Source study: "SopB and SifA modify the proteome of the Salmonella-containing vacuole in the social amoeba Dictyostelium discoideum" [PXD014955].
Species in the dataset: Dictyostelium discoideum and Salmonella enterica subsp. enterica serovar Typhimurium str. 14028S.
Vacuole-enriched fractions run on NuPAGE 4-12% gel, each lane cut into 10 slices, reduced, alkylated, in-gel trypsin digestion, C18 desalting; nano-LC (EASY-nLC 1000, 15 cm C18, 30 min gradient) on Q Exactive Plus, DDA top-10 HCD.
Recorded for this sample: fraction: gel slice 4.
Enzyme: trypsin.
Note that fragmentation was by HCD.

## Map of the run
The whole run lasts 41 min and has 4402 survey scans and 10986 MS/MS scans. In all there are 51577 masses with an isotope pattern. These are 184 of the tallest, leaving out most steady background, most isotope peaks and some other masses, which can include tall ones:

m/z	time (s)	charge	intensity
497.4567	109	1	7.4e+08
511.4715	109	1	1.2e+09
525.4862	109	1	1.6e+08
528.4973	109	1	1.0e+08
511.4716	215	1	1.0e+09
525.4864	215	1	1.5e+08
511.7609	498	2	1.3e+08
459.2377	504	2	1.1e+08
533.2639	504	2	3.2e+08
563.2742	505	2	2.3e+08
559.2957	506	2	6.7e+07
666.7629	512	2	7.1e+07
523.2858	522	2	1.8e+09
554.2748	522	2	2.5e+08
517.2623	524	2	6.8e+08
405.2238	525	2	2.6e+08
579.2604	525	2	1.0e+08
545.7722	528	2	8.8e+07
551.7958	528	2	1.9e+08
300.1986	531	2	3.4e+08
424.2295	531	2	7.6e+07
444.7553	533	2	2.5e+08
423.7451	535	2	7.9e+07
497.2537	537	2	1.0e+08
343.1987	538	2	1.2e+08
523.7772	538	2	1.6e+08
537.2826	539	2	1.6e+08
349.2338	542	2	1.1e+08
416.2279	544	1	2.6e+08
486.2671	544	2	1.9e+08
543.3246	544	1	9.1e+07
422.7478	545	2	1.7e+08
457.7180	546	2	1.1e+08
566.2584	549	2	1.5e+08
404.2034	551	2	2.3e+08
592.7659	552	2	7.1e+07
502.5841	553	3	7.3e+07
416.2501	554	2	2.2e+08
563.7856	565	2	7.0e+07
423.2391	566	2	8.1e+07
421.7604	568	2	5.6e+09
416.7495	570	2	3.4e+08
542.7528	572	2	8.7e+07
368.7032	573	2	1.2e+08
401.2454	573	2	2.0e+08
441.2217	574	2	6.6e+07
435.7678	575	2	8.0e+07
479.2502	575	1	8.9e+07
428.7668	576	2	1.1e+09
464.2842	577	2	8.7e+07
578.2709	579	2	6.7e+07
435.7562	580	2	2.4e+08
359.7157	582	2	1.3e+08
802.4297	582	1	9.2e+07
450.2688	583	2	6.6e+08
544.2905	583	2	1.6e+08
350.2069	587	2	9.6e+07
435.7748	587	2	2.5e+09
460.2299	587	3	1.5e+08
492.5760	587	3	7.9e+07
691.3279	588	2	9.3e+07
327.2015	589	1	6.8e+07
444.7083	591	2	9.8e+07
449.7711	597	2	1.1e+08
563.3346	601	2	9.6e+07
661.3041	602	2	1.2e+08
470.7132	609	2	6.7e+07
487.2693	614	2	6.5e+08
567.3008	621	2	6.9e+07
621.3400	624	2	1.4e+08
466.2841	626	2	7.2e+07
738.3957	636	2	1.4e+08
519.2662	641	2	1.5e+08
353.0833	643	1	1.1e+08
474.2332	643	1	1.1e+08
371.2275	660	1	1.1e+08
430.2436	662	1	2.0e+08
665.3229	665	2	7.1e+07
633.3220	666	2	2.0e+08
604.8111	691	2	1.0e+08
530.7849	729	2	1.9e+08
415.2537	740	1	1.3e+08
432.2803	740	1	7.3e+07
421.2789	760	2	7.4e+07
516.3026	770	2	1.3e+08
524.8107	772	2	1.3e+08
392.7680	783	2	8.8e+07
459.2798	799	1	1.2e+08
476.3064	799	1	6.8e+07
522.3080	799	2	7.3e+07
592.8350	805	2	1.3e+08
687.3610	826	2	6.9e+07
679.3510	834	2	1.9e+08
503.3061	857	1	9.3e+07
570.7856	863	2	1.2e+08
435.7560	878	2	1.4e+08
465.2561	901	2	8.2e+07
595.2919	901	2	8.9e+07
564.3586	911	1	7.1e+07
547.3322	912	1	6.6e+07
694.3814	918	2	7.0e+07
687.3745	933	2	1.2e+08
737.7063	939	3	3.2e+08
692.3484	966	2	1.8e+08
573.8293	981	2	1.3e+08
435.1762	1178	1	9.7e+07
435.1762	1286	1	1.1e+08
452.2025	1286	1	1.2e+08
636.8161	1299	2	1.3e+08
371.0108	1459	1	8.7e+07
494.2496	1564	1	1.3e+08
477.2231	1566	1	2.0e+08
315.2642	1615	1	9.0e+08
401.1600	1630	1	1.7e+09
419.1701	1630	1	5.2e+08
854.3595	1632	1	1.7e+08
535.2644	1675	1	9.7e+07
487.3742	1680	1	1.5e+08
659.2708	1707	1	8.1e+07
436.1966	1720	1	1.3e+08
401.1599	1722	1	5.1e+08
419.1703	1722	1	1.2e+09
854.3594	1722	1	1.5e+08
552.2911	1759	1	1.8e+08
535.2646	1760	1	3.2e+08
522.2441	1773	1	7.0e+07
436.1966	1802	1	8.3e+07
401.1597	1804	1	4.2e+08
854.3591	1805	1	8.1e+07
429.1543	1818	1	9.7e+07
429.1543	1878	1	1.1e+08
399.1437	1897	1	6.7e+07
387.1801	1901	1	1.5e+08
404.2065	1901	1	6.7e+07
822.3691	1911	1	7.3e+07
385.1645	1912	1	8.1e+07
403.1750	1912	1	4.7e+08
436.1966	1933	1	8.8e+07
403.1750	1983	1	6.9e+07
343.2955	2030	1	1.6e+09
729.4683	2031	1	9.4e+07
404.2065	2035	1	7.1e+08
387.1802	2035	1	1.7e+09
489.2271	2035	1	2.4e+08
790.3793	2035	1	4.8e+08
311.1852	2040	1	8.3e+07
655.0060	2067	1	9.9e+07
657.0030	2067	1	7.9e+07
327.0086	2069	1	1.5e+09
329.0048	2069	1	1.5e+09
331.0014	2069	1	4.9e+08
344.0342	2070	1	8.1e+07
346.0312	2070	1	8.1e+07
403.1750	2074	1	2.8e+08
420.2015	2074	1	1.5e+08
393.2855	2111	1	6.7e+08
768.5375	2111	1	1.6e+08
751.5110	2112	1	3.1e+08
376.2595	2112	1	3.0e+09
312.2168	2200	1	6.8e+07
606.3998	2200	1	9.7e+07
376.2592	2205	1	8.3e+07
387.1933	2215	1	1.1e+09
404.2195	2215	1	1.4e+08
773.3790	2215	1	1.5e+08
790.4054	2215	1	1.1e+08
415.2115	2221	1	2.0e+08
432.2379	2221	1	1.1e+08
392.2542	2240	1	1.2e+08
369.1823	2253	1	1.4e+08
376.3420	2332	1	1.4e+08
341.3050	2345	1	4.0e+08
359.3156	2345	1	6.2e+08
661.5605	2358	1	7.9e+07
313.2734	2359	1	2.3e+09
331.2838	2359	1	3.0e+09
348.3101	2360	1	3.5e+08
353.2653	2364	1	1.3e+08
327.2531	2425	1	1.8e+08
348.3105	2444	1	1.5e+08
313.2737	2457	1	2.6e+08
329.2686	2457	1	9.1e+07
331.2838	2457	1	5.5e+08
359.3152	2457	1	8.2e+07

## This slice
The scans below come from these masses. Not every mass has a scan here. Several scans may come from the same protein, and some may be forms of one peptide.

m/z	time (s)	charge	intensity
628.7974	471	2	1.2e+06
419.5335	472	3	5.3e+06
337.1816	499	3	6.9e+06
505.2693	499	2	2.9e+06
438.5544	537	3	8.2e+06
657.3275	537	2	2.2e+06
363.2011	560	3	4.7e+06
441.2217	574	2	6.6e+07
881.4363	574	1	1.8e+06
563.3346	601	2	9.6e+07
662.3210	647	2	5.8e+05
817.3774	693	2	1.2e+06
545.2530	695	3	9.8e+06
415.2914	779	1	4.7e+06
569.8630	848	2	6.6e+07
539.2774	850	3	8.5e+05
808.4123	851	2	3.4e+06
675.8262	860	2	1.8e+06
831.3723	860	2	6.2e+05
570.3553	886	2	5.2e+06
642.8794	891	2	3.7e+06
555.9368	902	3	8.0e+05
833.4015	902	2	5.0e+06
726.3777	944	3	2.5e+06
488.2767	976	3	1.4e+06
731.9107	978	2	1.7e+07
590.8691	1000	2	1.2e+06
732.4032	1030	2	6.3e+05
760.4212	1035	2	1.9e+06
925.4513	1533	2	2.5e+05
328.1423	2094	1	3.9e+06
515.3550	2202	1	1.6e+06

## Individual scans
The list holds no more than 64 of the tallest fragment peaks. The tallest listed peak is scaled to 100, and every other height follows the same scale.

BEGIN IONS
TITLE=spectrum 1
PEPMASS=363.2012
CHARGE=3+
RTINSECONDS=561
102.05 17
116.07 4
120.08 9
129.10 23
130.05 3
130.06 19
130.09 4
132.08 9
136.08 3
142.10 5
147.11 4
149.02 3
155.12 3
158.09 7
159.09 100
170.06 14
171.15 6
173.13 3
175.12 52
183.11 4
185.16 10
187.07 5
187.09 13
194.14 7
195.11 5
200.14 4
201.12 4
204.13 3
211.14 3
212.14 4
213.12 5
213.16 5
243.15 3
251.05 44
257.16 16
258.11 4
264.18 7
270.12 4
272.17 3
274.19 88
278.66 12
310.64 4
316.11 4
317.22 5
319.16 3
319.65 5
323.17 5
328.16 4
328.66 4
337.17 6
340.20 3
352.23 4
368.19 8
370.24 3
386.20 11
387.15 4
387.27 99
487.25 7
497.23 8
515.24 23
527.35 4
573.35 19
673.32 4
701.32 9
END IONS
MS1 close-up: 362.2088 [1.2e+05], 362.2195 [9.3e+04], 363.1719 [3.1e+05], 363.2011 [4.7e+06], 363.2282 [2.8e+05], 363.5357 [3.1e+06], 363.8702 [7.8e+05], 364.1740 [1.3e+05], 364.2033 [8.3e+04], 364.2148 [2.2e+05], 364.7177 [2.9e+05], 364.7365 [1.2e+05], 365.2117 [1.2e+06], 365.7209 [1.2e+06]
Explained peaks: 102.05 is immonium E; 120.08 is b3-H2O++; 158.09 is y1-NH3+; 159.09 is immonium W; 175.12 is y1+; 183.11 is b2-NH3+; 185.16 is int. LV-CO; 187.07 is int. GE; 194.14 is y3++; 200.14 is b2+; 213.16 is int. LV; 257.16 is b3+; 258.11 is int. AGE; 274.19 is y2+; 278.66 is y4-NH3++; 316.11 is int. GEE; 368.19 is b4-H2O+; 370.24 is y3-NH3+; 386.20 is b4+; 387.15 is int. AGEE; 387.27 is y3+; 487.25 is a5+; 497.23 is b5-H2O+; 515.24 is b5+; 573.35 is y4+; 673.32 is a6+; 701.32 is b6+
Match: KAGEEWLVR, probability 99%

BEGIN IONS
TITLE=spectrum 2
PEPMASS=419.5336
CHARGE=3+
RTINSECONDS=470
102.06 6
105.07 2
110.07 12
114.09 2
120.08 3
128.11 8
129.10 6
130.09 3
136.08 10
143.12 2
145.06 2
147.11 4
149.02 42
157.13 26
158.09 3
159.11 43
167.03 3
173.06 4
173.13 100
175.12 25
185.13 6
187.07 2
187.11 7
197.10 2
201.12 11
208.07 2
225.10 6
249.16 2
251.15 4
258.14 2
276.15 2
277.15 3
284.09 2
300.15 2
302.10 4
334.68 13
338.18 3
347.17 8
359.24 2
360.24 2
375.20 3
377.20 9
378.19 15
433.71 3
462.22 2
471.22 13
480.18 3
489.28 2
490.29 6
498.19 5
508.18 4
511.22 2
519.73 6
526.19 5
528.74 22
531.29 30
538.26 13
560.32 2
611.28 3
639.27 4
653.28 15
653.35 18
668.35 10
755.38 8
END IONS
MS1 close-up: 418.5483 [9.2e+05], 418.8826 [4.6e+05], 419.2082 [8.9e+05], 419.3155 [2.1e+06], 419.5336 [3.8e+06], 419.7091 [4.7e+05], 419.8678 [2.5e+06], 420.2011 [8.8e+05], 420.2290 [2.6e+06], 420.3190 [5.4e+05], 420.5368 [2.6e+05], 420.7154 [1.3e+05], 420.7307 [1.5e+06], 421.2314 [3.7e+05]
Explained peaks: 102.06 is immonium E; 110.07 is immonium H; 145.06 is int. DG-CO; 157.13 is int. LA-CO; 158.09 is y1-NH3+; 173.06 is int. DG; 173.13 is a2+; 175.12 is y1+; 185.13 is int. LA; 187.07 is int. GE; 197.10 is int. SH-CO; 201.12 is b2+; 225.10 is int. SH; 251.15 is int. HL; 284.09 is int. DGE-H2O; 302.10 is int. DGE; 334.68 is y6++; 338.18 is int. SHL; 347.17 is y3+; 378.19 is y7++; 433.71 is y8-H2O++; 462.22 is y9-H2O++; 471.22 is y9++; 519.73 is y10-H2O++; 528.74 is y10++; 531.29 is y5+; 668.35 is y6+; 755.38 is y7+
Match: SIDGESHLAGDR, probability 99%

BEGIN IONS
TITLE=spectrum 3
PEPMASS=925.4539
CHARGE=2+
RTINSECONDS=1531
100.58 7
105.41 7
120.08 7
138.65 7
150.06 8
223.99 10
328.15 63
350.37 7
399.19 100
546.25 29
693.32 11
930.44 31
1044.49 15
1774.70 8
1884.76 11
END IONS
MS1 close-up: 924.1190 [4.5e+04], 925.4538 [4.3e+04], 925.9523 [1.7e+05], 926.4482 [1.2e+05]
Explained peaks: 120.08 is immonium F; 328.15 is b3+; 399.19 is b4+; 546.25 is b5+; 693.32 is b6+; 930.44 is y9+; 1044.49 is y10+
Match: [Formyl]-GELAFFLNPGESLEGNK, probability 40%

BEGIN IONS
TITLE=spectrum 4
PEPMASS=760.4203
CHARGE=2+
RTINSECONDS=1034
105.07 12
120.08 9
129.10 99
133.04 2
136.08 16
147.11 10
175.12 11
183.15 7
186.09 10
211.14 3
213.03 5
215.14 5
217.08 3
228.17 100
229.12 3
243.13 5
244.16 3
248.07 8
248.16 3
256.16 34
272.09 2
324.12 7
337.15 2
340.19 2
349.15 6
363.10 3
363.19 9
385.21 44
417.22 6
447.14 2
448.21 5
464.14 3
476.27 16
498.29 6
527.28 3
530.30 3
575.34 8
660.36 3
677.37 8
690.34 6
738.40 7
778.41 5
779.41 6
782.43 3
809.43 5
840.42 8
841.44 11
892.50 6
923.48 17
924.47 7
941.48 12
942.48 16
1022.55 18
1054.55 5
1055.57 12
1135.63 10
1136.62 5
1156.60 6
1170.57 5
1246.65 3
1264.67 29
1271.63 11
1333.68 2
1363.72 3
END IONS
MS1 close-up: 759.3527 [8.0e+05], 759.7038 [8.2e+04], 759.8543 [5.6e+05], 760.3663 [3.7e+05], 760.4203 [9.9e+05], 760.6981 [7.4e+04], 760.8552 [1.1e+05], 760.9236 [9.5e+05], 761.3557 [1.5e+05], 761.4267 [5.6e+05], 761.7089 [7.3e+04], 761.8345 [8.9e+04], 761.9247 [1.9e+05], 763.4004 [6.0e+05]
Explained peaks: 129.10 is a1+; 136.08 is immonium Y; 147.11 is y1+; 186.09 is int. NA; 215.14 is int. LT; 217.08 is int. TD; 228.17 is a2+; 229.12 is int. VE; 243.13 is int. EI; 256.16 is b2+; 349.15 is int. NAY; 363.19 is y3+; 385.21 is b3+; 448.21 is int. VNAY; 476.27 is y4+; 498.29 is b4+; 575.34 is y5+; 738.40 is y6+; 782.43 is b7+; 809.43 is y7+; 923.48 is y8+; 1022.55 is y9+; 1135.63 is y10+; 1246.65 is y11-H2O+; 1264.67 is y11+
Match: [Carbamidomethyl]-VVEIVNAYVLTDK, probability 70%

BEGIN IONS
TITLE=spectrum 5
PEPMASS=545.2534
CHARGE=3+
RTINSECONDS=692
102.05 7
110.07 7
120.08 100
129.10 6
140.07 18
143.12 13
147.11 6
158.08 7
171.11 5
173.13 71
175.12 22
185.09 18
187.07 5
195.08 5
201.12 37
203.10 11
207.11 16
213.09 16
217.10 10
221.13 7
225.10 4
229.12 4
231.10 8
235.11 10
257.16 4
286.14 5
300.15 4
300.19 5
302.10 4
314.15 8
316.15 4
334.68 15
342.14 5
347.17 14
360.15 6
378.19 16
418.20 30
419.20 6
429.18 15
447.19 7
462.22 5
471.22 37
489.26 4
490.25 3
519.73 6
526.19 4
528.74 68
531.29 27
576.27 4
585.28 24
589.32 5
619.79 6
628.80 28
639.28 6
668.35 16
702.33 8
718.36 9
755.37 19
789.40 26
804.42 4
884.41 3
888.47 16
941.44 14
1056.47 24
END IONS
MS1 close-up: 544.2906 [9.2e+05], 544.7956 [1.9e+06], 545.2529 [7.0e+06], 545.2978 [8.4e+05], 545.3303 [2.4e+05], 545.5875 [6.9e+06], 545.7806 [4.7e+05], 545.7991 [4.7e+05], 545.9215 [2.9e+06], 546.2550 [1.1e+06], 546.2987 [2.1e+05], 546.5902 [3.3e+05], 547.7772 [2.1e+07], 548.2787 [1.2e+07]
Compared with scan 2, this peptide measures about 377.16 Da heavier. Recurring here: scan 2's y3+, y5+, y6+, y6++, y7+, y7++, y9++ and y10++.
Explained peaks: 102.05 is a1+; 110.07 is immonium H; 120.08 is immonium F; 173.13 is int. SI-CO; 175.12 is y1+; 187.07 is int. GE; 201.12 is int. SI; 203.10 is a2+; 207.11 is int. FS-CO; 213.09 is b2-H2O+; 217.10 is int. FS-H2O; 225.10 is int. SH; 229.12 is int. ID; 231.10 is b2+; 235.11 is int. FS; 286.14 is int. IDG; 302.10 is int. DGE; 316.15 is int. SID; 334.68 is y6++; 347.17 is y3+; 360.15 is b3-H2O+; 378.19 is y7++; 418.20 is y4+; 447.19 is b4-H2O+; 462.22 is y9-H2O++; 471.22 is y9++; 519.73 is y10-H2O++; 528.74 is y10++; 531.29 is y5+; 576.27 is y11-H2O++; 585.28 is y11++; 619.79 is y12-H2O++; 628.80 is y12++; 668.35 is y6+; 702.33 is y13++; 755.37 is y7+; 884.41 is y8+; 941.44 is y9+; 1056.47 is y10+
Match: ETFSIDGESHLAGDR, probability 99%

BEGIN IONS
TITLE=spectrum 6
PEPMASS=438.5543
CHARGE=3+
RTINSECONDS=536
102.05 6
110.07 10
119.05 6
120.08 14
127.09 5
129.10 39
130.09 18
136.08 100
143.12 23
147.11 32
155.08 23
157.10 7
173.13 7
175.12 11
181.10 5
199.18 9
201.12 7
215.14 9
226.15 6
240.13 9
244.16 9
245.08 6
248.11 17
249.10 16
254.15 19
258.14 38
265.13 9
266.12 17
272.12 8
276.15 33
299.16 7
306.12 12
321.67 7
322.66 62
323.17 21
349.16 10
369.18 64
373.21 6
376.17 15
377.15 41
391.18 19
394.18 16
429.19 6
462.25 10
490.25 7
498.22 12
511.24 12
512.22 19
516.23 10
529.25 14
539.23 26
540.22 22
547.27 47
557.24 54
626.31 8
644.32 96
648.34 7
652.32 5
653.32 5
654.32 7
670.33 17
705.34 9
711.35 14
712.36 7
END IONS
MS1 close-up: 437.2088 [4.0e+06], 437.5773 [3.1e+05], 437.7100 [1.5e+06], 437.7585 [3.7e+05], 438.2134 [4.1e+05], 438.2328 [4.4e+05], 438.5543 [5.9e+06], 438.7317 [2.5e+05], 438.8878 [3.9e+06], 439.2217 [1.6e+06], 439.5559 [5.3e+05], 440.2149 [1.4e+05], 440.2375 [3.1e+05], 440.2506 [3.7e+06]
Explained peaks: 102.05 is immonium E; 110.07 is immonium H; 127.09 is int. PG-CO; 129.10 is y1-H2O+; 130.09 is y1-NH3+; 136.08 is immonium Y; 147.11 is y1+; 155.08 is int. PG; 157.10 is int. GV; 245.08 is int. DE; 248.11 is b2-H2O+; 249.10 is b2-NH3+; 254.15 is int. PGV; 258.14 is y2-H2O+; 266.12 is b2+; 272.12 is int. GVD; 276.15 is y2+; 306.12 is b3-NH3+; 322.66 is y6++; 369.18 is int. PGVD; 376.17 is b4-H2O+; 377.15 is b4-NH3+; 391.18 is y3+; 394.18 is b4+; 429.19 is int. HGAY; 490.25 is y4+; 498.22 is int. PGVDE; 511.24 is b10-NH3++; 529.25 is a5+; 539.23 is b5-H2O+; 540.22 is b5-NH3+; 547.27 is y5+; 557.24 is b5+; 626.31 is y6-H2O+; 644.32 is y6+; 652.32 is b6-H2O+; 670.33 is b6+
Match: QHGAYLPGVDEK, probability 99%

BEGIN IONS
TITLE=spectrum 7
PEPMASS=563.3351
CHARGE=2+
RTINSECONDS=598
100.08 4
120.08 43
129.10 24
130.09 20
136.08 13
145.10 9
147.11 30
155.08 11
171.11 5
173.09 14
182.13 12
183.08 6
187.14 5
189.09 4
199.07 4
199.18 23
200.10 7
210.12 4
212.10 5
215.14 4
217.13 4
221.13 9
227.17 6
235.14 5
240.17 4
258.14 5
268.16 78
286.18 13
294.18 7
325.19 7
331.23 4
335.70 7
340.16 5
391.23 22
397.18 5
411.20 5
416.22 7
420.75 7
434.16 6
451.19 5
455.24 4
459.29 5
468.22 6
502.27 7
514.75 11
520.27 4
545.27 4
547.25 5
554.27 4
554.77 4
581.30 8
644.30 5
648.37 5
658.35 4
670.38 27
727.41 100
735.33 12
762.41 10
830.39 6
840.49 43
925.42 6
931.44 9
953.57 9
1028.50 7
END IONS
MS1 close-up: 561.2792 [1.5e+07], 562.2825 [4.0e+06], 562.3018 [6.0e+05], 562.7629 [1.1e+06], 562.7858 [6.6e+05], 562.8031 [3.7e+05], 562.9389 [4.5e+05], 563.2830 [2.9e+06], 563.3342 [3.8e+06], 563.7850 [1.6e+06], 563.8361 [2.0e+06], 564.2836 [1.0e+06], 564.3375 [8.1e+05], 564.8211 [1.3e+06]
Explained peaks: 129.10 is y1-H2O+; 130.09 is y1-NH3+; 145.10 is a2+; 147.11 is y1+; 155.08 is b2-H2O+; 171.11 is int. IG; 173.09 is b2+; 187.14 is int. TI-CO; 199.18 is int. II-CO; 200.10 is int. QA; 212.10 is int. PN; 215.14 is int. TI; 227.17 is int. II; 268.16 is b3-H2O+; 286.18 is b3+; 331.23 is y3+; 335.70 is y6++; 340.16 is int. PNQ; 397.18 is int. GPNQ; 411.20 is int. PNQA; 420.75 is y8++; 459.29 is y4+; 670.38 is y6+; 727.41 is y7+; 840.49 is y8+; 953.57 is y9+
Match: ATIIGPNQALK, probability 99%

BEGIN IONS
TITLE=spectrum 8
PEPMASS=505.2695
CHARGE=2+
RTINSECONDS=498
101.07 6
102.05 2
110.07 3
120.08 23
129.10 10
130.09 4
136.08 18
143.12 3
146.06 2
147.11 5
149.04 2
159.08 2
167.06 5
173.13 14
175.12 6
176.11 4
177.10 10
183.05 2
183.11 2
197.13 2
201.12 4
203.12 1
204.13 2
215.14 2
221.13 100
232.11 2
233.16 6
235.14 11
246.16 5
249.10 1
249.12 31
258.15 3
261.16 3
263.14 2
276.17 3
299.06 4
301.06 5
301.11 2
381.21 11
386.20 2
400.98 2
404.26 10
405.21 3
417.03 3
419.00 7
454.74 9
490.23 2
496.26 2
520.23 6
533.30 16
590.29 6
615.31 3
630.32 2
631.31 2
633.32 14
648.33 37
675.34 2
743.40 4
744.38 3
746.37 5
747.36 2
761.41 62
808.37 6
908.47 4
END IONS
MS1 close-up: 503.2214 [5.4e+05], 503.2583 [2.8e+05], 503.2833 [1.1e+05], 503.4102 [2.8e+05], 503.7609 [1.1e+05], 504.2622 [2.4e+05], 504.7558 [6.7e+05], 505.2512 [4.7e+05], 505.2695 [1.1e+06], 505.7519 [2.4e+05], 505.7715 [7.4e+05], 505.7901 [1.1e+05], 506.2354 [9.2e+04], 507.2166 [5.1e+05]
Explained peaks: 102.05 is immonium E; 120.08 is immonium F; 129.10 is y1-H2O+; 130.09 is y1-NH3+; 147.11 is y1+; 221.13 is a2+; 233.16 is int. FL-CO; 249.12 is b2+; 261.16 is int. FL; 381.21 is y6++; 404.26 is y3+; 454.74 is y7++; 496.26 is p-H2O++; 533.30 is y4+; 630.32 is y5-H2O+; 648.33 is y5+; 743.40 is y6-H2O+; 744.38 is y6-NH3+; 761.41 is y6+; 908.47 is y7+
Match: TFLDETRK, probability 99%

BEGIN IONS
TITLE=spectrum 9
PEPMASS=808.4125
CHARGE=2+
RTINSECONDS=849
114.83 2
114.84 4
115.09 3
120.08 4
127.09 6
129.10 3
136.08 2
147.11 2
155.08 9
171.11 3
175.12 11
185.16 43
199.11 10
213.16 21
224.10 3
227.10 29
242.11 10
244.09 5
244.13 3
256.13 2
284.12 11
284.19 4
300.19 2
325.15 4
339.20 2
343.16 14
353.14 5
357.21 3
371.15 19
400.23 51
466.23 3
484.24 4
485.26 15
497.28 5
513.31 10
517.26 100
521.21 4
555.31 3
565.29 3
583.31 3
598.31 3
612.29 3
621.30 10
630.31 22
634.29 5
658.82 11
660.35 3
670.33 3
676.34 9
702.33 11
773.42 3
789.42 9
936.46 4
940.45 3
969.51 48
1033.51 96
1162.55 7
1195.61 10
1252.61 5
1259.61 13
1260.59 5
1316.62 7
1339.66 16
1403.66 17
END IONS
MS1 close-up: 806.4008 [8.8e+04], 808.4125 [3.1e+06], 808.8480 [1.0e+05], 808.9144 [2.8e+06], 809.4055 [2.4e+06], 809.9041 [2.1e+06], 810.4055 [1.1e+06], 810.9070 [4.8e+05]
Explained peaks: 127.09 is int. GP-CO; 155.08 is int. GP; 175.12 is y1+; 185.16 is a2+; 199.11 is int. PE-CO; 213.16 is b2+; 224.10 is int. SGP-H2O; 227.10 is int. PE; 242.11 is int. SGP; 244.13 is int. VSG; 284.12 is int. GPE; 300.19 is b3+; 339.20 is b4-H2O+; 357.21 is b4+; 371.15 is int. SGPE; 400.23 is y3+; 485.26 is y8-CH4SO++; 513.31 is y4+; 517.26 is y8++; 521.21 is int. PM[Oxidation]IM[Dioxidation]; 555.31 is a6+; 565.29 is b6-H2O+; 583.31 is b6+; 598.31 is y10-CH4SO++; 621.30 is y10-H2O++; 630.31 is y10++; 634.29 is int. PM[Oxidation]IM[Dioxidation]I; 658.82 is y11++; 670.33 is y12-CH4SO++; 676.34 is y5+; 702.33 is y12++; 789.42 is y6+; 936.46 is y7+; 969.51 is y8-CH4SO+; 1033.51 is y8+; 1162.55 is y9+; 1195.61 is y10-CH4SO+; 1259.61 is y10+; 1316.62 is y11+; 1339.66 is y12-CH4SO+; 1403.66 is y12+
Match: LVSGPEPM[Oxidation]IM[Dioxidation]IPQR, probability 90%

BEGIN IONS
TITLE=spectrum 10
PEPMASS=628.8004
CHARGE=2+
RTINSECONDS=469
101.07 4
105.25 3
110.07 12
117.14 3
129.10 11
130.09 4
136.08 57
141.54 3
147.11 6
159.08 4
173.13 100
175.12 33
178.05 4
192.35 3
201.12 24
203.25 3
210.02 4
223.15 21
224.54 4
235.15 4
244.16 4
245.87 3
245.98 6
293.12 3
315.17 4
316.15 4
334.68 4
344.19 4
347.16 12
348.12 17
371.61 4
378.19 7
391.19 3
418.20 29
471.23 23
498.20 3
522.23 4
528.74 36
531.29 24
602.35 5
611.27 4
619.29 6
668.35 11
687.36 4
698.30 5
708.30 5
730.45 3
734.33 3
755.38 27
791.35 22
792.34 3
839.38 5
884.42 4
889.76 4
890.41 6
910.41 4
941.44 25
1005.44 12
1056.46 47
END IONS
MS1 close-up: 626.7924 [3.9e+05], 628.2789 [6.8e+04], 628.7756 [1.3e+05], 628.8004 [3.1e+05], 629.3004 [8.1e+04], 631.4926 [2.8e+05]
Same neutral mass as scan 2, at another charge and at about the same time. Shared peaks include that scan's y3+, y5+, y6+, y6++, y7+, y7++, y9++ and y10++.
Explained peaks: 110.07 is immonium H; 173.13 is a2+; 175.12 is y1+; 201.12 is b2+; 316.15 is b3+; 334.68 is y6++; 347.16 is y3+; 378.19 is y7++; 418.20 is y4+; 471.23 is y9++; 528.74 is y10++; 531.29 is y5+; 668.35 is y6+; 708.30 is b7-H2O+; 755.38 is y7+; 839.38 is b8+; 884.42 is y8+; 910.41 is b9+; 941.44 is y9+; 1056.46 is y10+
Match: SIDGESHLAGDR, probability 90%

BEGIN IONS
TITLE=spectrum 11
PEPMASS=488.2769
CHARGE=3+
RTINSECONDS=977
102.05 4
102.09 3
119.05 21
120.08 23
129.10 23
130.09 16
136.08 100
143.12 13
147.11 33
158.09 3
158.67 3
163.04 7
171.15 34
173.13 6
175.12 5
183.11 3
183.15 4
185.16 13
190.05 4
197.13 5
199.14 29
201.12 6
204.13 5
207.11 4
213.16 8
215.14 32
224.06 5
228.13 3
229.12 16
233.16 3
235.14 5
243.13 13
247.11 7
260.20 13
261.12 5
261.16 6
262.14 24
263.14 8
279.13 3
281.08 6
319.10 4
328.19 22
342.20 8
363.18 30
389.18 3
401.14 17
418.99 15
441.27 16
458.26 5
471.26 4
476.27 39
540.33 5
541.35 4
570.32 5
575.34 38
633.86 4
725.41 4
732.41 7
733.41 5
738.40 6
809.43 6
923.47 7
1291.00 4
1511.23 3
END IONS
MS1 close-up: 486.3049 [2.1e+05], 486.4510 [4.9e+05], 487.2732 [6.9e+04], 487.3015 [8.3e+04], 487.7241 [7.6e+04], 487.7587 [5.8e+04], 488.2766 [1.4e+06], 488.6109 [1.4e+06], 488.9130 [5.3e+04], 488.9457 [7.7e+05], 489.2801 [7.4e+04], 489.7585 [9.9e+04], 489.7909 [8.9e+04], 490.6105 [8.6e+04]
Explained peaks: 102.05 is immonium E; 129.10 is y1-H2O+; 130.09 is y1-NH3+; 136.08 is immonium Y; 147.11 is y1+; 171.15 is a2+; 185.16 is int. IV-CO; 197.13 is int. LT-H2O; 199.14 is b2+; 201.12 is int. VE-CO; 213.16 is int. IV; 215.14 is int. LT; 229.12 is int. VE; 235.14 is int. YV-CO; 243.13 is int. EI; 262.14 is y2+; 263.14 is int. YV; 328.19 is b3+; 342.20 is int. VEI; 363.18 is y3+; 441.27 is b4+; 458.26 is y4-H2O+; 476.27 is y4+; 540.33 is b5+; 575.34 is y5+; 725.41 is b7+; 738.40 is y6+; 809.43 is y7+; 923.47 is y8+
Match: VVEIVNAYVLTDK, probability 99%

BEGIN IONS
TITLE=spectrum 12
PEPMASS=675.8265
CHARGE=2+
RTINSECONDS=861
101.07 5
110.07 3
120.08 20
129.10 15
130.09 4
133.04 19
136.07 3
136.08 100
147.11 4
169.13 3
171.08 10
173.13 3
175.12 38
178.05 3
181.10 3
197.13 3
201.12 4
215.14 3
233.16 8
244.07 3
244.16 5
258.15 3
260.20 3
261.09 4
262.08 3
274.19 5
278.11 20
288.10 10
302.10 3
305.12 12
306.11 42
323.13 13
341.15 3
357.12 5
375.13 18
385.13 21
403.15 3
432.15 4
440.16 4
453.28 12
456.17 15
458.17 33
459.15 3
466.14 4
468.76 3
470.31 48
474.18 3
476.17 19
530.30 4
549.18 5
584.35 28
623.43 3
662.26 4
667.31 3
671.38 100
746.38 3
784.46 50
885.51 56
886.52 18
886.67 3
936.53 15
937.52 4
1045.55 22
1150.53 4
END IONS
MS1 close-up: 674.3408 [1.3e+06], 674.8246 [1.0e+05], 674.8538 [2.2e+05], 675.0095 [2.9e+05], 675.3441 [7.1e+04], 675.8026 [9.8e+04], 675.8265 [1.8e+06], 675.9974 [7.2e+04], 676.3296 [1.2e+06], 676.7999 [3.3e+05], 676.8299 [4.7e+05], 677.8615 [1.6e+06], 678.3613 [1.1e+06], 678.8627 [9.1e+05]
Explained peaks: 133.04 is immonium C(cam); 136.08 is immonium Y; 169.13 is int. PV-CO; 173.13 is int. IS-CO; 175.12 is y1+; 197.13 is int. PV; 201.12 is int. IS; 215.14 is int. TI; 244.07 is int. C[Carbamidomethyl]T-H2O; 262.08 is int. C[Carbamidomethyl]T; 274.19 is y2+; 278.11 is a2+; 288.10 is b2-H2O+; 306.11 is b2+; 453.28 is y4-NH3+; 466.14 is b3+; 470.31 is y4+; 549.18 is b4-H2O+; 584.35 is y5+; 662.26 is b5-H2O+; 667.31 is p-NH3++; 671.38 is y6+; 784.46 is y7+; 885.51 is y8+; 1045.55 is y9+
Match: [Formyl]-NYC[Carbamidomethyl]TISNPVVR, probability 85%

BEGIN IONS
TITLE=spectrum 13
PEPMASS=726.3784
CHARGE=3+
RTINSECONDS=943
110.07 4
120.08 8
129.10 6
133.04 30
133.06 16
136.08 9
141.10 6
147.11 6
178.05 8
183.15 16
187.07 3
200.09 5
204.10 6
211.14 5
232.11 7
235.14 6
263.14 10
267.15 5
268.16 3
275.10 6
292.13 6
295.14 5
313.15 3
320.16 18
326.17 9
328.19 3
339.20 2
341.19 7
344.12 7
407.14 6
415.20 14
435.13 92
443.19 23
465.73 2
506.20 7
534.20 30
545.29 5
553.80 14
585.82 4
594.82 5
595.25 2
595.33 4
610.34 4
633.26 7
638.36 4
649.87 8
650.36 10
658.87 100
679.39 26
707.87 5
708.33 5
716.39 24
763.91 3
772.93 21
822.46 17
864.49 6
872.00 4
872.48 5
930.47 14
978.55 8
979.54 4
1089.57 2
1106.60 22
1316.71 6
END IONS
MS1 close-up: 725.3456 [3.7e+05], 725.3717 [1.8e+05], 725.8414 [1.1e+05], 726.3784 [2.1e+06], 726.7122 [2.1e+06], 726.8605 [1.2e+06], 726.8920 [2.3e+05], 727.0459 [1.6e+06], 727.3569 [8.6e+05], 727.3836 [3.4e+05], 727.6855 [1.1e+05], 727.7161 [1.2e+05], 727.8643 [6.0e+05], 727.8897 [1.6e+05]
Explained peaks: 110.07 is immonium H; 129.10 is y1-H2O+; 133.04 is immonium C(cam); 136.08 is immonium Y; 147.11 is y1+; 183.15 is int. PI-CO; 211.14 is int. PI; 267.15 is y2-NH3+; 268.16 is int. PIG; 275.10 is b2+; 326.17 is int. LDP; 328.19 is int. VLD; 339.20 is int. PQL; 341.19 is y3+; 407.14 is a3+; 435.13 is b3+; 506.20 is a4+; 534.20 is b4+; 545.29 is y11-NH3++; 553.80 is y11++; 610.34 is y12++; 633.26 is b5+; 650.36 is y13-NH3++; 658.87 is y13++; 679.39 is y6+; 707.87 is y14-NH3++; 716.39 is y14++; 763.91 is y15-H2O++; 772.93 is y15++; 822.46 is y16++; 864.49 is y8+; 872.00 is y17++; 978.55 is y9+; 1089.57 is y11-NH3+; 1106.60 is y11+
Match: [Gln->pyro-Glu]-QYC[Carbamidomethyl]VVLDPIGANGKPQLGHK, probability 99%

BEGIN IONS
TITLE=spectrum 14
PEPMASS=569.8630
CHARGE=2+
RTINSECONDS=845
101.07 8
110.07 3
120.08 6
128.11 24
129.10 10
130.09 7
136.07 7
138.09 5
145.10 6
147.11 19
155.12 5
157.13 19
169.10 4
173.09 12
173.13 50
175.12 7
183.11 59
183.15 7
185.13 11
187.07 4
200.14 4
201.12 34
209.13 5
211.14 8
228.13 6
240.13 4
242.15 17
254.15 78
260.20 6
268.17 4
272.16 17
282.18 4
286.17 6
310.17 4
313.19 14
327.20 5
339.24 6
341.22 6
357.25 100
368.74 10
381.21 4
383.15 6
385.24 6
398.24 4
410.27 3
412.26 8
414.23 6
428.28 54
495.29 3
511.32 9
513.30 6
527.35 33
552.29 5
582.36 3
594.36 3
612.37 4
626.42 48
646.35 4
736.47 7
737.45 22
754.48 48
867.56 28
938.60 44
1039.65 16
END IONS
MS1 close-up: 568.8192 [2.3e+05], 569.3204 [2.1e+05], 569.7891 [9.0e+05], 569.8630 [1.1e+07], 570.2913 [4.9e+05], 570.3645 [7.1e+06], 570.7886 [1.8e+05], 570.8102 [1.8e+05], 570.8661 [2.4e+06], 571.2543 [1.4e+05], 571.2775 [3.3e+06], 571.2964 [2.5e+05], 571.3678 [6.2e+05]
Explained peaks: 101.07 is immonium Q; 129.10 is y1-H2O+; 130.09 is y1-NH3+; 145.10 is int. TA-CO; 147.11 is y1+; 157.13 is int. AL-CO; 169.10 is int. AP; 173.09 is int. TA; 173.13 is a2+; 183.11 is b2-H2O+; 183.15 is int. PL-CO; 185.13 is int. AL; 200.14 is int. QV-CO; 201.12 is b2+; 211.14 is int. PL; 228.13 is int. QV; 242.15 is int. LQ; 254.15 is b3-H2O+; 260.20 is y2+; 268.17 is int. VAP; 272.16 is b3+; 282.18 is int. APL; 286.17 is int. TAL; 313.19 is int. ALQ; 327.20 is int. QVV; 339.24 is y3-H2O+; 341.22 is int. LQV; 357.25 is y3+; 385.24 is b4+; 398.24 is int. QVVA; 410.27 is y4-H2O+; 412.26 is int. ALQV; 414.23 is int. TALQ; 428.28 is y4+; 495.29 is b5-H2O+; 511.32 is y10-H2O++; 513.30 is b5+; 527.35 is y5+; 594.36 is b6-H2O+; 612.37 is b6+; 626.42 is y6+; 737.45 is y7-NH3+; 754.48 is y7+; 867.56 is y8+; 938.60 is y9+; 1039.65 is y10+
Match: VTALQVVAPLK, probability 99%

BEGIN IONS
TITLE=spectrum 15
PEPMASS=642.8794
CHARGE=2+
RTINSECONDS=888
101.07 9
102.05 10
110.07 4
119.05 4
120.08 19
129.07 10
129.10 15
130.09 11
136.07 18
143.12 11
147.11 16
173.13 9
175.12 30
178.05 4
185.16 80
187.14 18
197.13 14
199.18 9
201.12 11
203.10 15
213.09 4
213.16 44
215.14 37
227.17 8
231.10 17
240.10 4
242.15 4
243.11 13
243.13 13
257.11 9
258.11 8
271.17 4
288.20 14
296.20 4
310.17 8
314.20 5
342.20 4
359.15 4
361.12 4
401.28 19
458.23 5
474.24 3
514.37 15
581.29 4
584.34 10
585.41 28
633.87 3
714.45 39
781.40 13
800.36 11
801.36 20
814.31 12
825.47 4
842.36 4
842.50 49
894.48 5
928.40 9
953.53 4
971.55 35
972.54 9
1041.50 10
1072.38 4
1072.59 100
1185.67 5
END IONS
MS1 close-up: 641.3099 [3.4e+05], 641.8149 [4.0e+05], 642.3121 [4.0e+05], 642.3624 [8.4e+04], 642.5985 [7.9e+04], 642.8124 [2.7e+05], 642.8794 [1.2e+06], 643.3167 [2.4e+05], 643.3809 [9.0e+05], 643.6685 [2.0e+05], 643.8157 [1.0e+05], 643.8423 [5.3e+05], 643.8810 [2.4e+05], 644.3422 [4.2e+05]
Explained peaks: 101.07 is immonium Q; 102.05 is immonium E; 175.12 is y1+; 185.16 is a2+; 187.14 is int. LT-CO; 197.13 is int. LT-H2O; 199.18 is int. LL-CO; 203.10 is int. TE-CO; 213.09 is int. TE-H2O; 213.16 is b2+; 215.14 is int. LT; 227.17 is int. LL; 231.10 is int. TE; 240.10 is int. EQ-H2O; 258.11 is int. EQ; 271.17 is y2-NH3+; 288.20 is y2+; 296.20 is b3-H2O+; 314.20 is b3+; 359.15 is int. TEQ; 401.28 is y3+; 514.37 is y4+; 584.34 is y10-H2O++; 585.41 is y5+; 633.87 is p-H2O++; 714.45 is y6+; 825.47 is y7-NH3+; 842.50 is y7+; 953.53 is y8-H2O+; 971.55 is y8+; 1072.59 is y9+; 1185.67 is y10+
Match: VLTEQEALLLR, probability 99%

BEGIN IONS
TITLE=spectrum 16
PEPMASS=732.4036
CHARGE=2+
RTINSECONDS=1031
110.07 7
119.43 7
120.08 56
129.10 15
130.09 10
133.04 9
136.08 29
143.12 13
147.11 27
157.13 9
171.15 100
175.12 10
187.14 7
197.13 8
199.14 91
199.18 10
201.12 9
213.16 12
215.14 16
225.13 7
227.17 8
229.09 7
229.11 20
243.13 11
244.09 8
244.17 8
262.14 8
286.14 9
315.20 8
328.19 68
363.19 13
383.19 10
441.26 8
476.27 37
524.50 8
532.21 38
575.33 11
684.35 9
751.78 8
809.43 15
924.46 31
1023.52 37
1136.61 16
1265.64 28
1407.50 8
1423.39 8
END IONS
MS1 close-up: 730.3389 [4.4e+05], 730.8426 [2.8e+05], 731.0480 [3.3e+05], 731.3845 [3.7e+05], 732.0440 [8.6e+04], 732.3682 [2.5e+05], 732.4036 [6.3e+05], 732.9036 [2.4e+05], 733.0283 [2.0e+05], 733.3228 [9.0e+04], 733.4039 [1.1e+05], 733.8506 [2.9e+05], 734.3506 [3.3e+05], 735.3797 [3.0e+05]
Relative to scan 11, this peptide measures about 0.98 Da heavier. The peaks in common include scan 11's b3+, b4+, y1+, y2+, y3+, y4+, y5+ and y7+. Shifted by that mass: that scan's y8+ to 924.46.
Explained peaks: 129.10 is y1-H2O+; 130.09 is y1-NH3+; 136.08 is immonium Y; 147.11 is y1+; 171.15 is a2+; 187.14 is int. LT-CO; 197.13 is int. LT-H2O; 199.14 is b2+; 201.12 is int. VE-CO; 213.16 is int. IV; 215.14 is int. LT; 229.11 is int. VE; 243.13 is int. EI; 262.14 is y2+; 286.14 is int. VN[Deamidated]A; 328.19 is b3+; 363.19 is y3+; 441.26 is b4+; 476.27 is y4+; 575.33 is y5+; 809.43 is y7+; 924.46 is y8+; 1023.52 is y9+; 1136.61 is y10+; 1265.64 is y11+
Match: VVEIVN[Deamidated]AYVLTDK, probability 99%

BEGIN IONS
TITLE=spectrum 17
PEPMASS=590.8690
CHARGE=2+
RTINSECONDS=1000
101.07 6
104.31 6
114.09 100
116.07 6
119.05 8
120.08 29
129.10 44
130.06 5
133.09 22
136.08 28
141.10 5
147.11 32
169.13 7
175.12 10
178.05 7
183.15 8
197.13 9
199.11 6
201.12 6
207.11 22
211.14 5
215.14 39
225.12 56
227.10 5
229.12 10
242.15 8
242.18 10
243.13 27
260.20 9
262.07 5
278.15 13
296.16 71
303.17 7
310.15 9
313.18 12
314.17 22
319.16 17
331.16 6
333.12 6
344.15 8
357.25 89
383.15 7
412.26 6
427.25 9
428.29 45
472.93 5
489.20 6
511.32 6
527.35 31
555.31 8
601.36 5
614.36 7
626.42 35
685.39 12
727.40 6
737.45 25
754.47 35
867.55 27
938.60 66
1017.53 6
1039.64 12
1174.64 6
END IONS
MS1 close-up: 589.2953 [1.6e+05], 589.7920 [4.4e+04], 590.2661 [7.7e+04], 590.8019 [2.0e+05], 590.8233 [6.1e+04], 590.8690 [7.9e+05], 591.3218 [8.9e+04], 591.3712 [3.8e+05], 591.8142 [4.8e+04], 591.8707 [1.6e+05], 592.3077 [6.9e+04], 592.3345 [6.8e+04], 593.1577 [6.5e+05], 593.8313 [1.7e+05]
Relative to scan 14, this peptide measures about 42.01 Da heavier. Shared peaks include that scan's y3+, y4+, y5+, y6+, y7+, y8+, y9+ and y10+. Shifted by that mass: scan 14's b2+ to 243.13, b3+ to 314.17, b4+ to 427.25, b5+ to 555.31.
Explained peaks: 101.07 is immonium Q; 114.09 is a1+; 129.10 is y1-H2O+; 147.11 is y1+; 183.15 is int. PL-CO; 211.14 is int. PL; 215.14 is a2+; 225.12 is b2-H2O+; 242.15 is int. LQ; 242.18 is y2-H2O+; 243.13 is b2+; 260.20 is y2+; 296.16 is b3-H2O+; 313.18 is int. ALQ; 314.17 is b3+; 357.25 is y3+; 427.25 is b4+; 428.29 is y4+; 511.32 is y10-H2O++; 527.35 is y5+; 555.31 is b5+; 626.42 is y6+; 737.45 is y7-NH3+; 754.47 is y7+; 867.55 is y8+; 938.60 is y9+; 1039.64 is y10+
Match: [Acetyl]-VTALQVVAPLK, probability 85%

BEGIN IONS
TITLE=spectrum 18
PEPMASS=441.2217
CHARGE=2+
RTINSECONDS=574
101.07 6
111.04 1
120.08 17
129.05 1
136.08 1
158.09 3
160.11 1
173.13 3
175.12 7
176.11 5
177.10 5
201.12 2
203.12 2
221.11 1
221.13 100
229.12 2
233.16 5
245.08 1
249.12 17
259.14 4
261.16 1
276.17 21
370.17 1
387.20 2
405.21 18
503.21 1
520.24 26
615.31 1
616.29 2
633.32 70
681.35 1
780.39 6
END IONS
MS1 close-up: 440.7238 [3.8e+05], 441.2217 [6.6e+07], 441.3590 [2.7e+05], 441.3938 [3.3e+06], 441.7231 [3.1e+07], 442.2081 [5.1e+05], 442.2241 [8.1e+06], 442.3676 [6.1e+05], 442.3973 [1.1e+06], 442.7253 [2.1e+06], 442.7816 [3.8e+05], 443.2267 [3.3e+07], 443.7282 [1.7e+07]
Compared with scan 8, this peptide measures about 128.10 Da lighter. The peaks in common include scan 8's b2+. Moved by the same mass: scan 8's y3+ to 276.17 (y2+ here), y4+ to 405.21 (y3+ here), y5+ to 520.24 (y4+ here), y6+ to 633.32 (y5+ here), y7+ to 780.39 (y6+ here).
Explained peaks: 120.08 is immonium F; 158.09 is y1-NH3+; 175.12 is y1+; 201.12 is int. LD-CO; 221.13 is a2+; 229.12 is int. LD; 233.16 is int. FL-CO; 245.08 is int. DE; 249.12 is b2+; 259.14 is y2-NH3+; 261.16 is int. FL; 276.17 is y2+; 387.20 is y3-H2O+; 405.21 is y3+; 503.21 is y4-NH3+; 520.24 is y4+; 615.31 is y5-H2O+; 616.29 is y5-NH3+; 633.32 is y5+; 780.39 is y6+
Match: TFLDETR, probability 99%

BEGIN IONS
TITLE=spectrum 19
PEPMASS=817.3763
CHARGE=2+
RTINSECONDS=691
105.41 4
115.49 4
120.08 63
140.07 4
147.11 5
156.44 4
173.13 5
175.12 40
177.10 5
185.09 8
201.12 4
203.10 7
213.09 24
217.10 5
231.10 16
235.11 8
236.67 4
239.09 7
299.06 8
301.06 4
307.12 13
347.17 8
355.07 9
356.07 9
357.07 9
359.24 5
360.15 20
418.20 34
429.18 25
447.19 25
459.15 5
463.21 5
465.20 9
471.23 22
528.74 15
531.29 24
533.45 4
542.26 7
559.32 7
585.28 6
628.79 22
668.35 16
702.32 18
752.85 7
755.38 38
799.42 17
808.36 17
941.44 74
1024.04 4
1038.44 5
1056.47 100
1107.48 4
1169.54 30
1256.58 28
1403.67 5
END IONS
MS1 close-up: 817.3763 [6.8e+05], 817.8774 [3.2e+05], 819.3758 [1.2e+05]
The same neutral mass as scan 5, at another charge and at about the same time. Recurring here: scan 5's y7+, y9+, y9++, y10+, y10++, y11++, y12++ and y13++.
Explained peaks: 120.08 is immonium F; 173.13 is int. SI-CO; 175.12 is y1+; 201.12 is int. SI; 203.10 is a2+; 213.09 is b2-H2O+; 217.10 is int. FS-H2O; 231.10 is b2+; 235.11 is int. FS; 347.17 is y3+; 360.15 is b3-H2O+; 418.20 is y4+; 447.19 is b4-H2O+; 465.20 is b4+; 471.23 is y9++; 528.74 is y10++; 531.29 is y5+; 585.28 is y11++; 628.79 is y12++; 668.35 is y6+; 702.32 is y13++; 752.85 is y14++; 755.38 is y7+; 808.36 is p-H2O++; 941.44 is y9+; 1038.44 is y10-H2O+; 1056.47 is y10+; 1169.54 is y11+; 1256.58 is y12+; 1403.67 is y13+
Match: ETFSIDGESHLAGDR, probability 99%

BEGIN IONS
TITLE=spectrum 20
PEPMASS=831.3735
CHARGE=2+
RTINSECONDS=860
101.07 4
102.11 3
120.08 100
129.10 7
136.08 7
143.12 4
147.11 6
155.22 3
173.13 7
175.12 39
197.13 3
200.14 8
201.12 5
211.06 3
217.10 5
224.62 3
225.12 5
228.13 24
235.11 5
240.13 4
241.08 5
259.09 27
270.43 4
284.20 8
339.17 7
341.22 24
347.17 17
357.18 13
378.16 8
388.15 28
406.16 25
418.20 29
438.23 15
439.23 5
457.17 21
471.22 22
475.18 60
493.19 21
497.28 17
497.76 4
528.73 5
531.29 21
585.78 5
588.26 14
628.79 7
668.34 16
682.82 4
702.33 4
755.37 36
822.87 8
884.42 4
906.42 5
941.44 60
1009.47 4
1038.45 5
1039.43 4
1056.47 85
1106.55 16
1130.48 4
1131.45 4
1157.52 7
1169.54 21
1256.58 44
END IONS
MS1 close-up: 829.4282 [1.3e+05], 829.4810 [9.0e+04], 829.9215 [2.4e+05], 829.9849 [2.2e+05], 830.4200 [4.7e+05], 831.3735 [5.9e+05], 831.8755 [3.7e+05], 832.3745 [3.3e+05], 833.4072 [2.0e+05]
Compared with scan 5, this peptide measures about 27.99 Da heavier. The peaks in common include that scan's y7+, y8+, y9+, y9++, y10+, y10++, y12++ and y13++. Moved by the same mass: scan 5's b2+ to 259.09.
Explained peaks: 120.08 is immonium F; 173.13 is int. SI-CO; 175.12 is y1+; 201.12 is int. SI; 217.10 is int. FS-H2O; 235.11 is int. FS; 241.08 is b2-H2O+; 259.09 is b2+; 347.17 is y3+; 357.18 is int. LAGD; 378.16 is a3+; 388.15 is b3-H2O+; 406.16 is b3+; 418.20 is y4+; 471.22 is y9++; 475.18 is b4-H2O+; 493.19 is b4+; 528.73 is y10++; 531.29 is y5+; 588.26 is b5-H2O+; 628.79 is y12++; 668.34 is y6+; 702.33 is y13++; 755.37 is y7+; 884.42 is y8+; 941.44 is y9+; 1038.45 is y10-H2O+; 1039.43 is y10-NH3+; 1056.47 is y10+; 1131.45 is b10+; 1169.54 is y11+; 1256.58 is y12+
Match: [Formyl]-ETFSIDGESHLAGDR, probability 80%; else ET[Formyl]FSIDGESHLAGDR, probability 10%
The site of the modification is ambiguous.

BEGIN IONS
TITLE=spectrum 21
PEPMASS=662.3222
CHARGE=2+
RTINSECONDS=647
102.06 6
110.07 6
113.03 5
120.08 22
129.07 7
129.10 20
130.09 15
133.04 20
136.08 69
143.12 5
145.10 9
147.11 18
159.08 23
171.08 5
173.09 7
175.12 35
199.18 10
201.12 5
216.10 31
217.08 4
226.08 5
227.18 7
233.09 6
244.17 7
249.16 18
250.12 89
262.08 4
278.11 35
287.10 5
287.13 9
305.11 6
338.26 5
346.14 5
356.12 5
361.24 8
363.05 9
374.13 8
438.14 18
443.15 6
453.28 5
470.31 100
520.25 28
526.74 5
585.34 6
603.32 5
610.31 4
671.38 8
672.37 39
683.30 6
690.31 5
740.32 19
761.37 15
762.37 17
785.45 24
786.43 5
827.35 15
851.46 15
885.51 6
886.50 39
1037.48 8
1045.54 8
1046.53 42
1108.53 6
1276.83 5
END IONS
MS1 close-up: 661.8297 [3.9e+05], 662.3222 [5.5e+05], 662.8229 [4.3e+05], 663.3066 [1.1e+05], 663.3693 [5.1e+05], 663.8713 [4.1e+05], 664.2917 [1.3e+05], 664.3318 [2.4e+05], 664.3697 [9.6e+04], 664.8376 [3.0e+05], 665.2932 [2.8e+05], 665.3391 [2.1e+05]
Explained peaks: 133.04 is immonium C(cam); 136.08 is immonium Y; 175.12 is y1+; 201.12 is int. IS; 250.12 is a2+; 262.08 is int. C[Carbamidomethyl]T; 278.11 is b2+; 438.14 is b3+; 453.28 is y4-NH3+; 470.31 is y4+; 585.34 is y5+; 672.37 is y6+; 785.45 is y7+; 886.50 is y8+; 1046.53 is y9+
Match: NYC[Carbamidomethyl]TISN[Deamidated]PVVR, probability 99%

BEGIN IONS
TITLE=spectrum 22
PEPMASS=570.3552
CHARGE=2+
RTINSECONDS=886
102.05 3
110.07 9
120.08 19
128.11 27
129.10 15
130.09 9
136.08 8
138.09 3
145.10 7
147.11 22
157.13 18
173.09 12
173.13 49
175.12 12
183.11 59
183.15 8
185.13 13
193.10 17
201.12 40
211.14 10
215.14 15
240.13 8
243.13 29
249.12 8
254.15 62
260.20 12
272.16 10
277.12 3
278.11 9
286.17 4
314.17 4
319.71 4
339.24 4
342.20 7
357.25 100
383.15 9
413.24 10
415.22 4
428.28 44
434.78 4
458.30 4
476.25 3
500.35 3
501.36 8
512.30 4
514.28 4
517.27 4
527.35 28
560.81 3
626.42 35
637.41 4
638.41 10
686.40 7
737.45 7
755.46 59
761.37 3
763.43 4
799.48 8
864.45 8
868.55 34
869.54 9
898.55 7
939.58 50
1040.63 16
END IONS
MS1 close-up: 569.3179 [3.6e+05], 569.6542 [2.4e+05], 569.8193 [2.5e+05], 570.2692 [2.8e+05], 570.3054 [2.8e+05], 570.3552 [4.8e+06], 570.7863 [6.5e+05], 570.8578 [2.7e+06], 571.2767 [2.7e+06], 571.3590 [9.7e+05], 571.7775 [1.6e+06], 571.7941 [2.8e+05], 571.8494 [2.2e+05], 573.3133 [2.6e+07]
Relative to scan 14, the neutral mass is about 0.98 Da heavier. Shared peaks include scan 14's b2+, b3+, y1+, y2+, y3+, y4+, y5+ and y6+. Shifted by that mass: scan 14's y7+ to 755.46, y8+ to 868.55, y9+ to 939.58, y10+ to 1040.63.
Explained peaks: 129.10 is y1-H2O+; 130.09 is y1-NH3+; 145.10 is int. TA-CO; 147.11 is y1+; 157.13 is int. AL-CO; 173.09 is int. TA; 173.13 is a2+; 183.11 is b2-H2O+; 183.15 is int. PL-CO; 185.13 is int. AL; 201.12 is b2+; 211.14 is int. PL; 215.14 is int. LQ[Deamidated]-CO; 243.13 is int. LQ[Deamidated]; 254.15 is b3-H2O+; 260.20 is y2+; 272.16 is b3+; 286.17 is int. TAL; 314.17 is int. ALQ[Deamidated]; 339.24 is y3-H2O+; 342.20 is int. LQ[Deamidated]V; 357.25 is y3+; 413.24 is int. ALQ[Deamidated]V; 415.22 is int. TALQ[Deamidated]; 428.28 is y4+; 434.78 is y8++; 512.30 is y10-NH3++; 527.35 is y5+; 626.42 is y6+; 755.46 is y7+; 868.55 is y8+; 939.58 is y9+; 1040.63 is y10+
Match: VTALQ[Deamidated]VVAPLK, probability 99%

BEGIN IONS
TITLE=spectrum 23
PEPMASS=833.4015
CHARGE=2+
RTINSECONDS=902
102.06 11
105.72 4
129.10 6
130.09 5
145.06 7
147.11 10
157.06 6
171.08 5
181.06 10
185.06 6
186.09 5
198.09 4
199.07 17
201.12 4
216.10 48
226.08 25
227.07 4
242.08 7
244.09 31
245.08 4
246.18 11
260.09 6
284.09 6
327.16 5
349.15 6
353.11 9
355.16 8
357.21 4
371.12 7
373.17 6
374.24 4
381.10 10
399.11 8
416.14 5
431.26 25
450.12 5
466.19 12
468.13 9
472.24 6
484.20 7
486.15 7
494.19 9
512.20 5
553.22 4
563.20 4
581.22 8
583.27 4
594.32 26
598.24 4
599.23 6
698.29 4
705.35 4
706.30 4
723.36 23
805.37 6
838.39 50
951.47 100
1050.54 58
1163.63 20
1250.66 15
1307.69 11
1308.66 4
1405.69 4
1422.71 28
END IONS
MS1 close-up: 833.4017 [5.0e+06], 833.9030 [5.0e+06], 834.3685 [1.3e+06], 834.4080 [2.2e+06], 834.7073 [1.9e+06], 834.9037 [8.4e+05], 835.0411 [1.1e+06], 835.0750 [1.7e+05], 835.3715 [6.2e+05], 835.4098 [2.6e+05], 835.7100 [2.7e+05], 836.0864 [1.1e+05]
Explained peaks: 102.06 is immonium E; 129.10 is y1-H2O+; 130.09 is y1-NH3+; 145.06 is int. GS; 147.11 is y1+; 186.09 is int. GQ; 201.12 is int. SL; 216.10 is a2+; 226.08 is b2-H2O+; 227.07 is b2-NH3+; 242.08 is int. N[Deamidated]GS-H2O; 244.09 is b2+; 245.08 is int. EN[Deamidated]; 246.18 is y2+; 260.09 is int. N[Deamidated]GS; 349.15 is int. YGQ; 357.21 is y3-NH3+; 373.17 is int. N[Deamidated]GSL; 374.24 is y3+; 399.11 is b4-NH3+; 416.14 is b4+; 431.26 is y4+; 486.15 is b5-NH3+; 594.32 is y5+; 598.24 is b6-H2O+; 599.23 is b6-NH3+; 698.29 is b7-NH3+; 705.35 is y6-H2O+; 723.36 is y6+; 838.39 is y7+; 951.47 is y8+; 1050.54 is y9+; 1163.63 is y10+; 1250.66 is y11+; 1307.69 is y12+; 1422.71 is y13+
Match: NEN[Deamidated]GSLVLDEYGQVK, probability 95%

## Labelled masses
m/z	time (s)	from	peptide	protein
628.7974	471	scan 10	SIDGESHLAGDR	mvpA
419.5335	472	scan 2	SIDGESHLAGDR	mvpA
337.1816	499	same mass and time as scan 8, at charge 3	TFLDETRK	mvpA
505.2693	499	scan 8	TFLDETRK	mvpA
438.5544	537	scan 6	QHGAYLPGVDEK	mvpA
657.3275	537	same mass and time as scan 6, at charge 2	QHGAYLPGVDEK	mvpA
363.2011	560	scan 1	KAGEEWLVR	mvpA
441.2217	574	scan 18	TFLDETR	mvpA
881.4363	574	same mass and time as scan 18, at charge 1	TFLDETR	mvpA
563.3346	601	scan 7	ATIIGPNQALK	mvpA
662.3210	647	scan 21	NYC[Carbamidomethyl]TISN[Deamidated]PVVR	mvpA
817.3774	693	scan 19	ETFSIDGESHLAGDR	mvpA
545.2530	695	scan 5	ETFSIDGESHLAGDR	mvpA
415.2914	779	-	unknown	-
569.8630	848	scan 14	VTALQVVAPLK	mvpA
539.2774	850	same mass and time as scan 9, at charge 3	LVSGPEPM[Oxidation]IM[Dioxidation]IPQR	mvpA
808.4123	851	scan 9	LVSGPEPM[Oxidation]IM[Dioxidation]IPQR	mvpA
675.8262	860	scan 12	[Formyl]-NYC[Carbamidomethyl]TISNPVVR	mvpA
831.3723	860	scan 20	[Formyl]-ETFSIDGESHLAGDR (site uncertain)	mvpA
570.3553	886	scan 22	VTALQ[Deamidated]VVAPLK	mvpA
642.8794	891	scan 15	VLTEQEALLLR	mvpA
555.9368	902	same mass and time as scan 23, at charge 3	NEN[Deamidated]GSLVLDEYGQVK	mvpA
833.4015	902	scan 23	NEN[Deamidated]GSLVLDEYGQVK	mvpA
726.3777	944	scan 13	[Gln->pyro-Glu]-QYC[Carbamidomethyl]VVLDPIGANGKPQLGHK	mvpA
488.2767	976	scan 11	VVEIVNAYVLTDK	mvpA
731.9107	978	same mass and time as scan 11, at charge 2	VVEIVNAYVLTDK	mvpA
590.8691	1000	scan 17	[Acetyl]-VTALQVVAPLK	mvpA
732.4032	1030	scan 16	VVEIVN[Deamidated]AYVLTDK	mvpA
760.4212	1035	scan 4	[Carbamidomethyl]-VVEIVNAYVLTDK (uncertain)	mvpA, if the peptide is right
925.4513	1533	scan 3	[Formyl]-GELAFFLNPGESLEGNK (only a guess)	mvpA, if the peptide is right
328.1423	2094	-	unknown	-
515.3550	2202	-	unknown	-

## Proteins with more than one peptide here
- Scans 1, 2, 5, 6, 7, 8, 9, 10, 11, 12, 13, 14, 15, 16, 17, 18, 19, 20, 21, 22 and 23: 14 peptides of Major vault protein alpha (mvpA, P34118). These scans cover residues 43-82, 109-119, 164-174, 190-223, 233-240, 280-299, 326-336 and 339-353 of its 843 residues. Scans 3 and 4 may belong here too.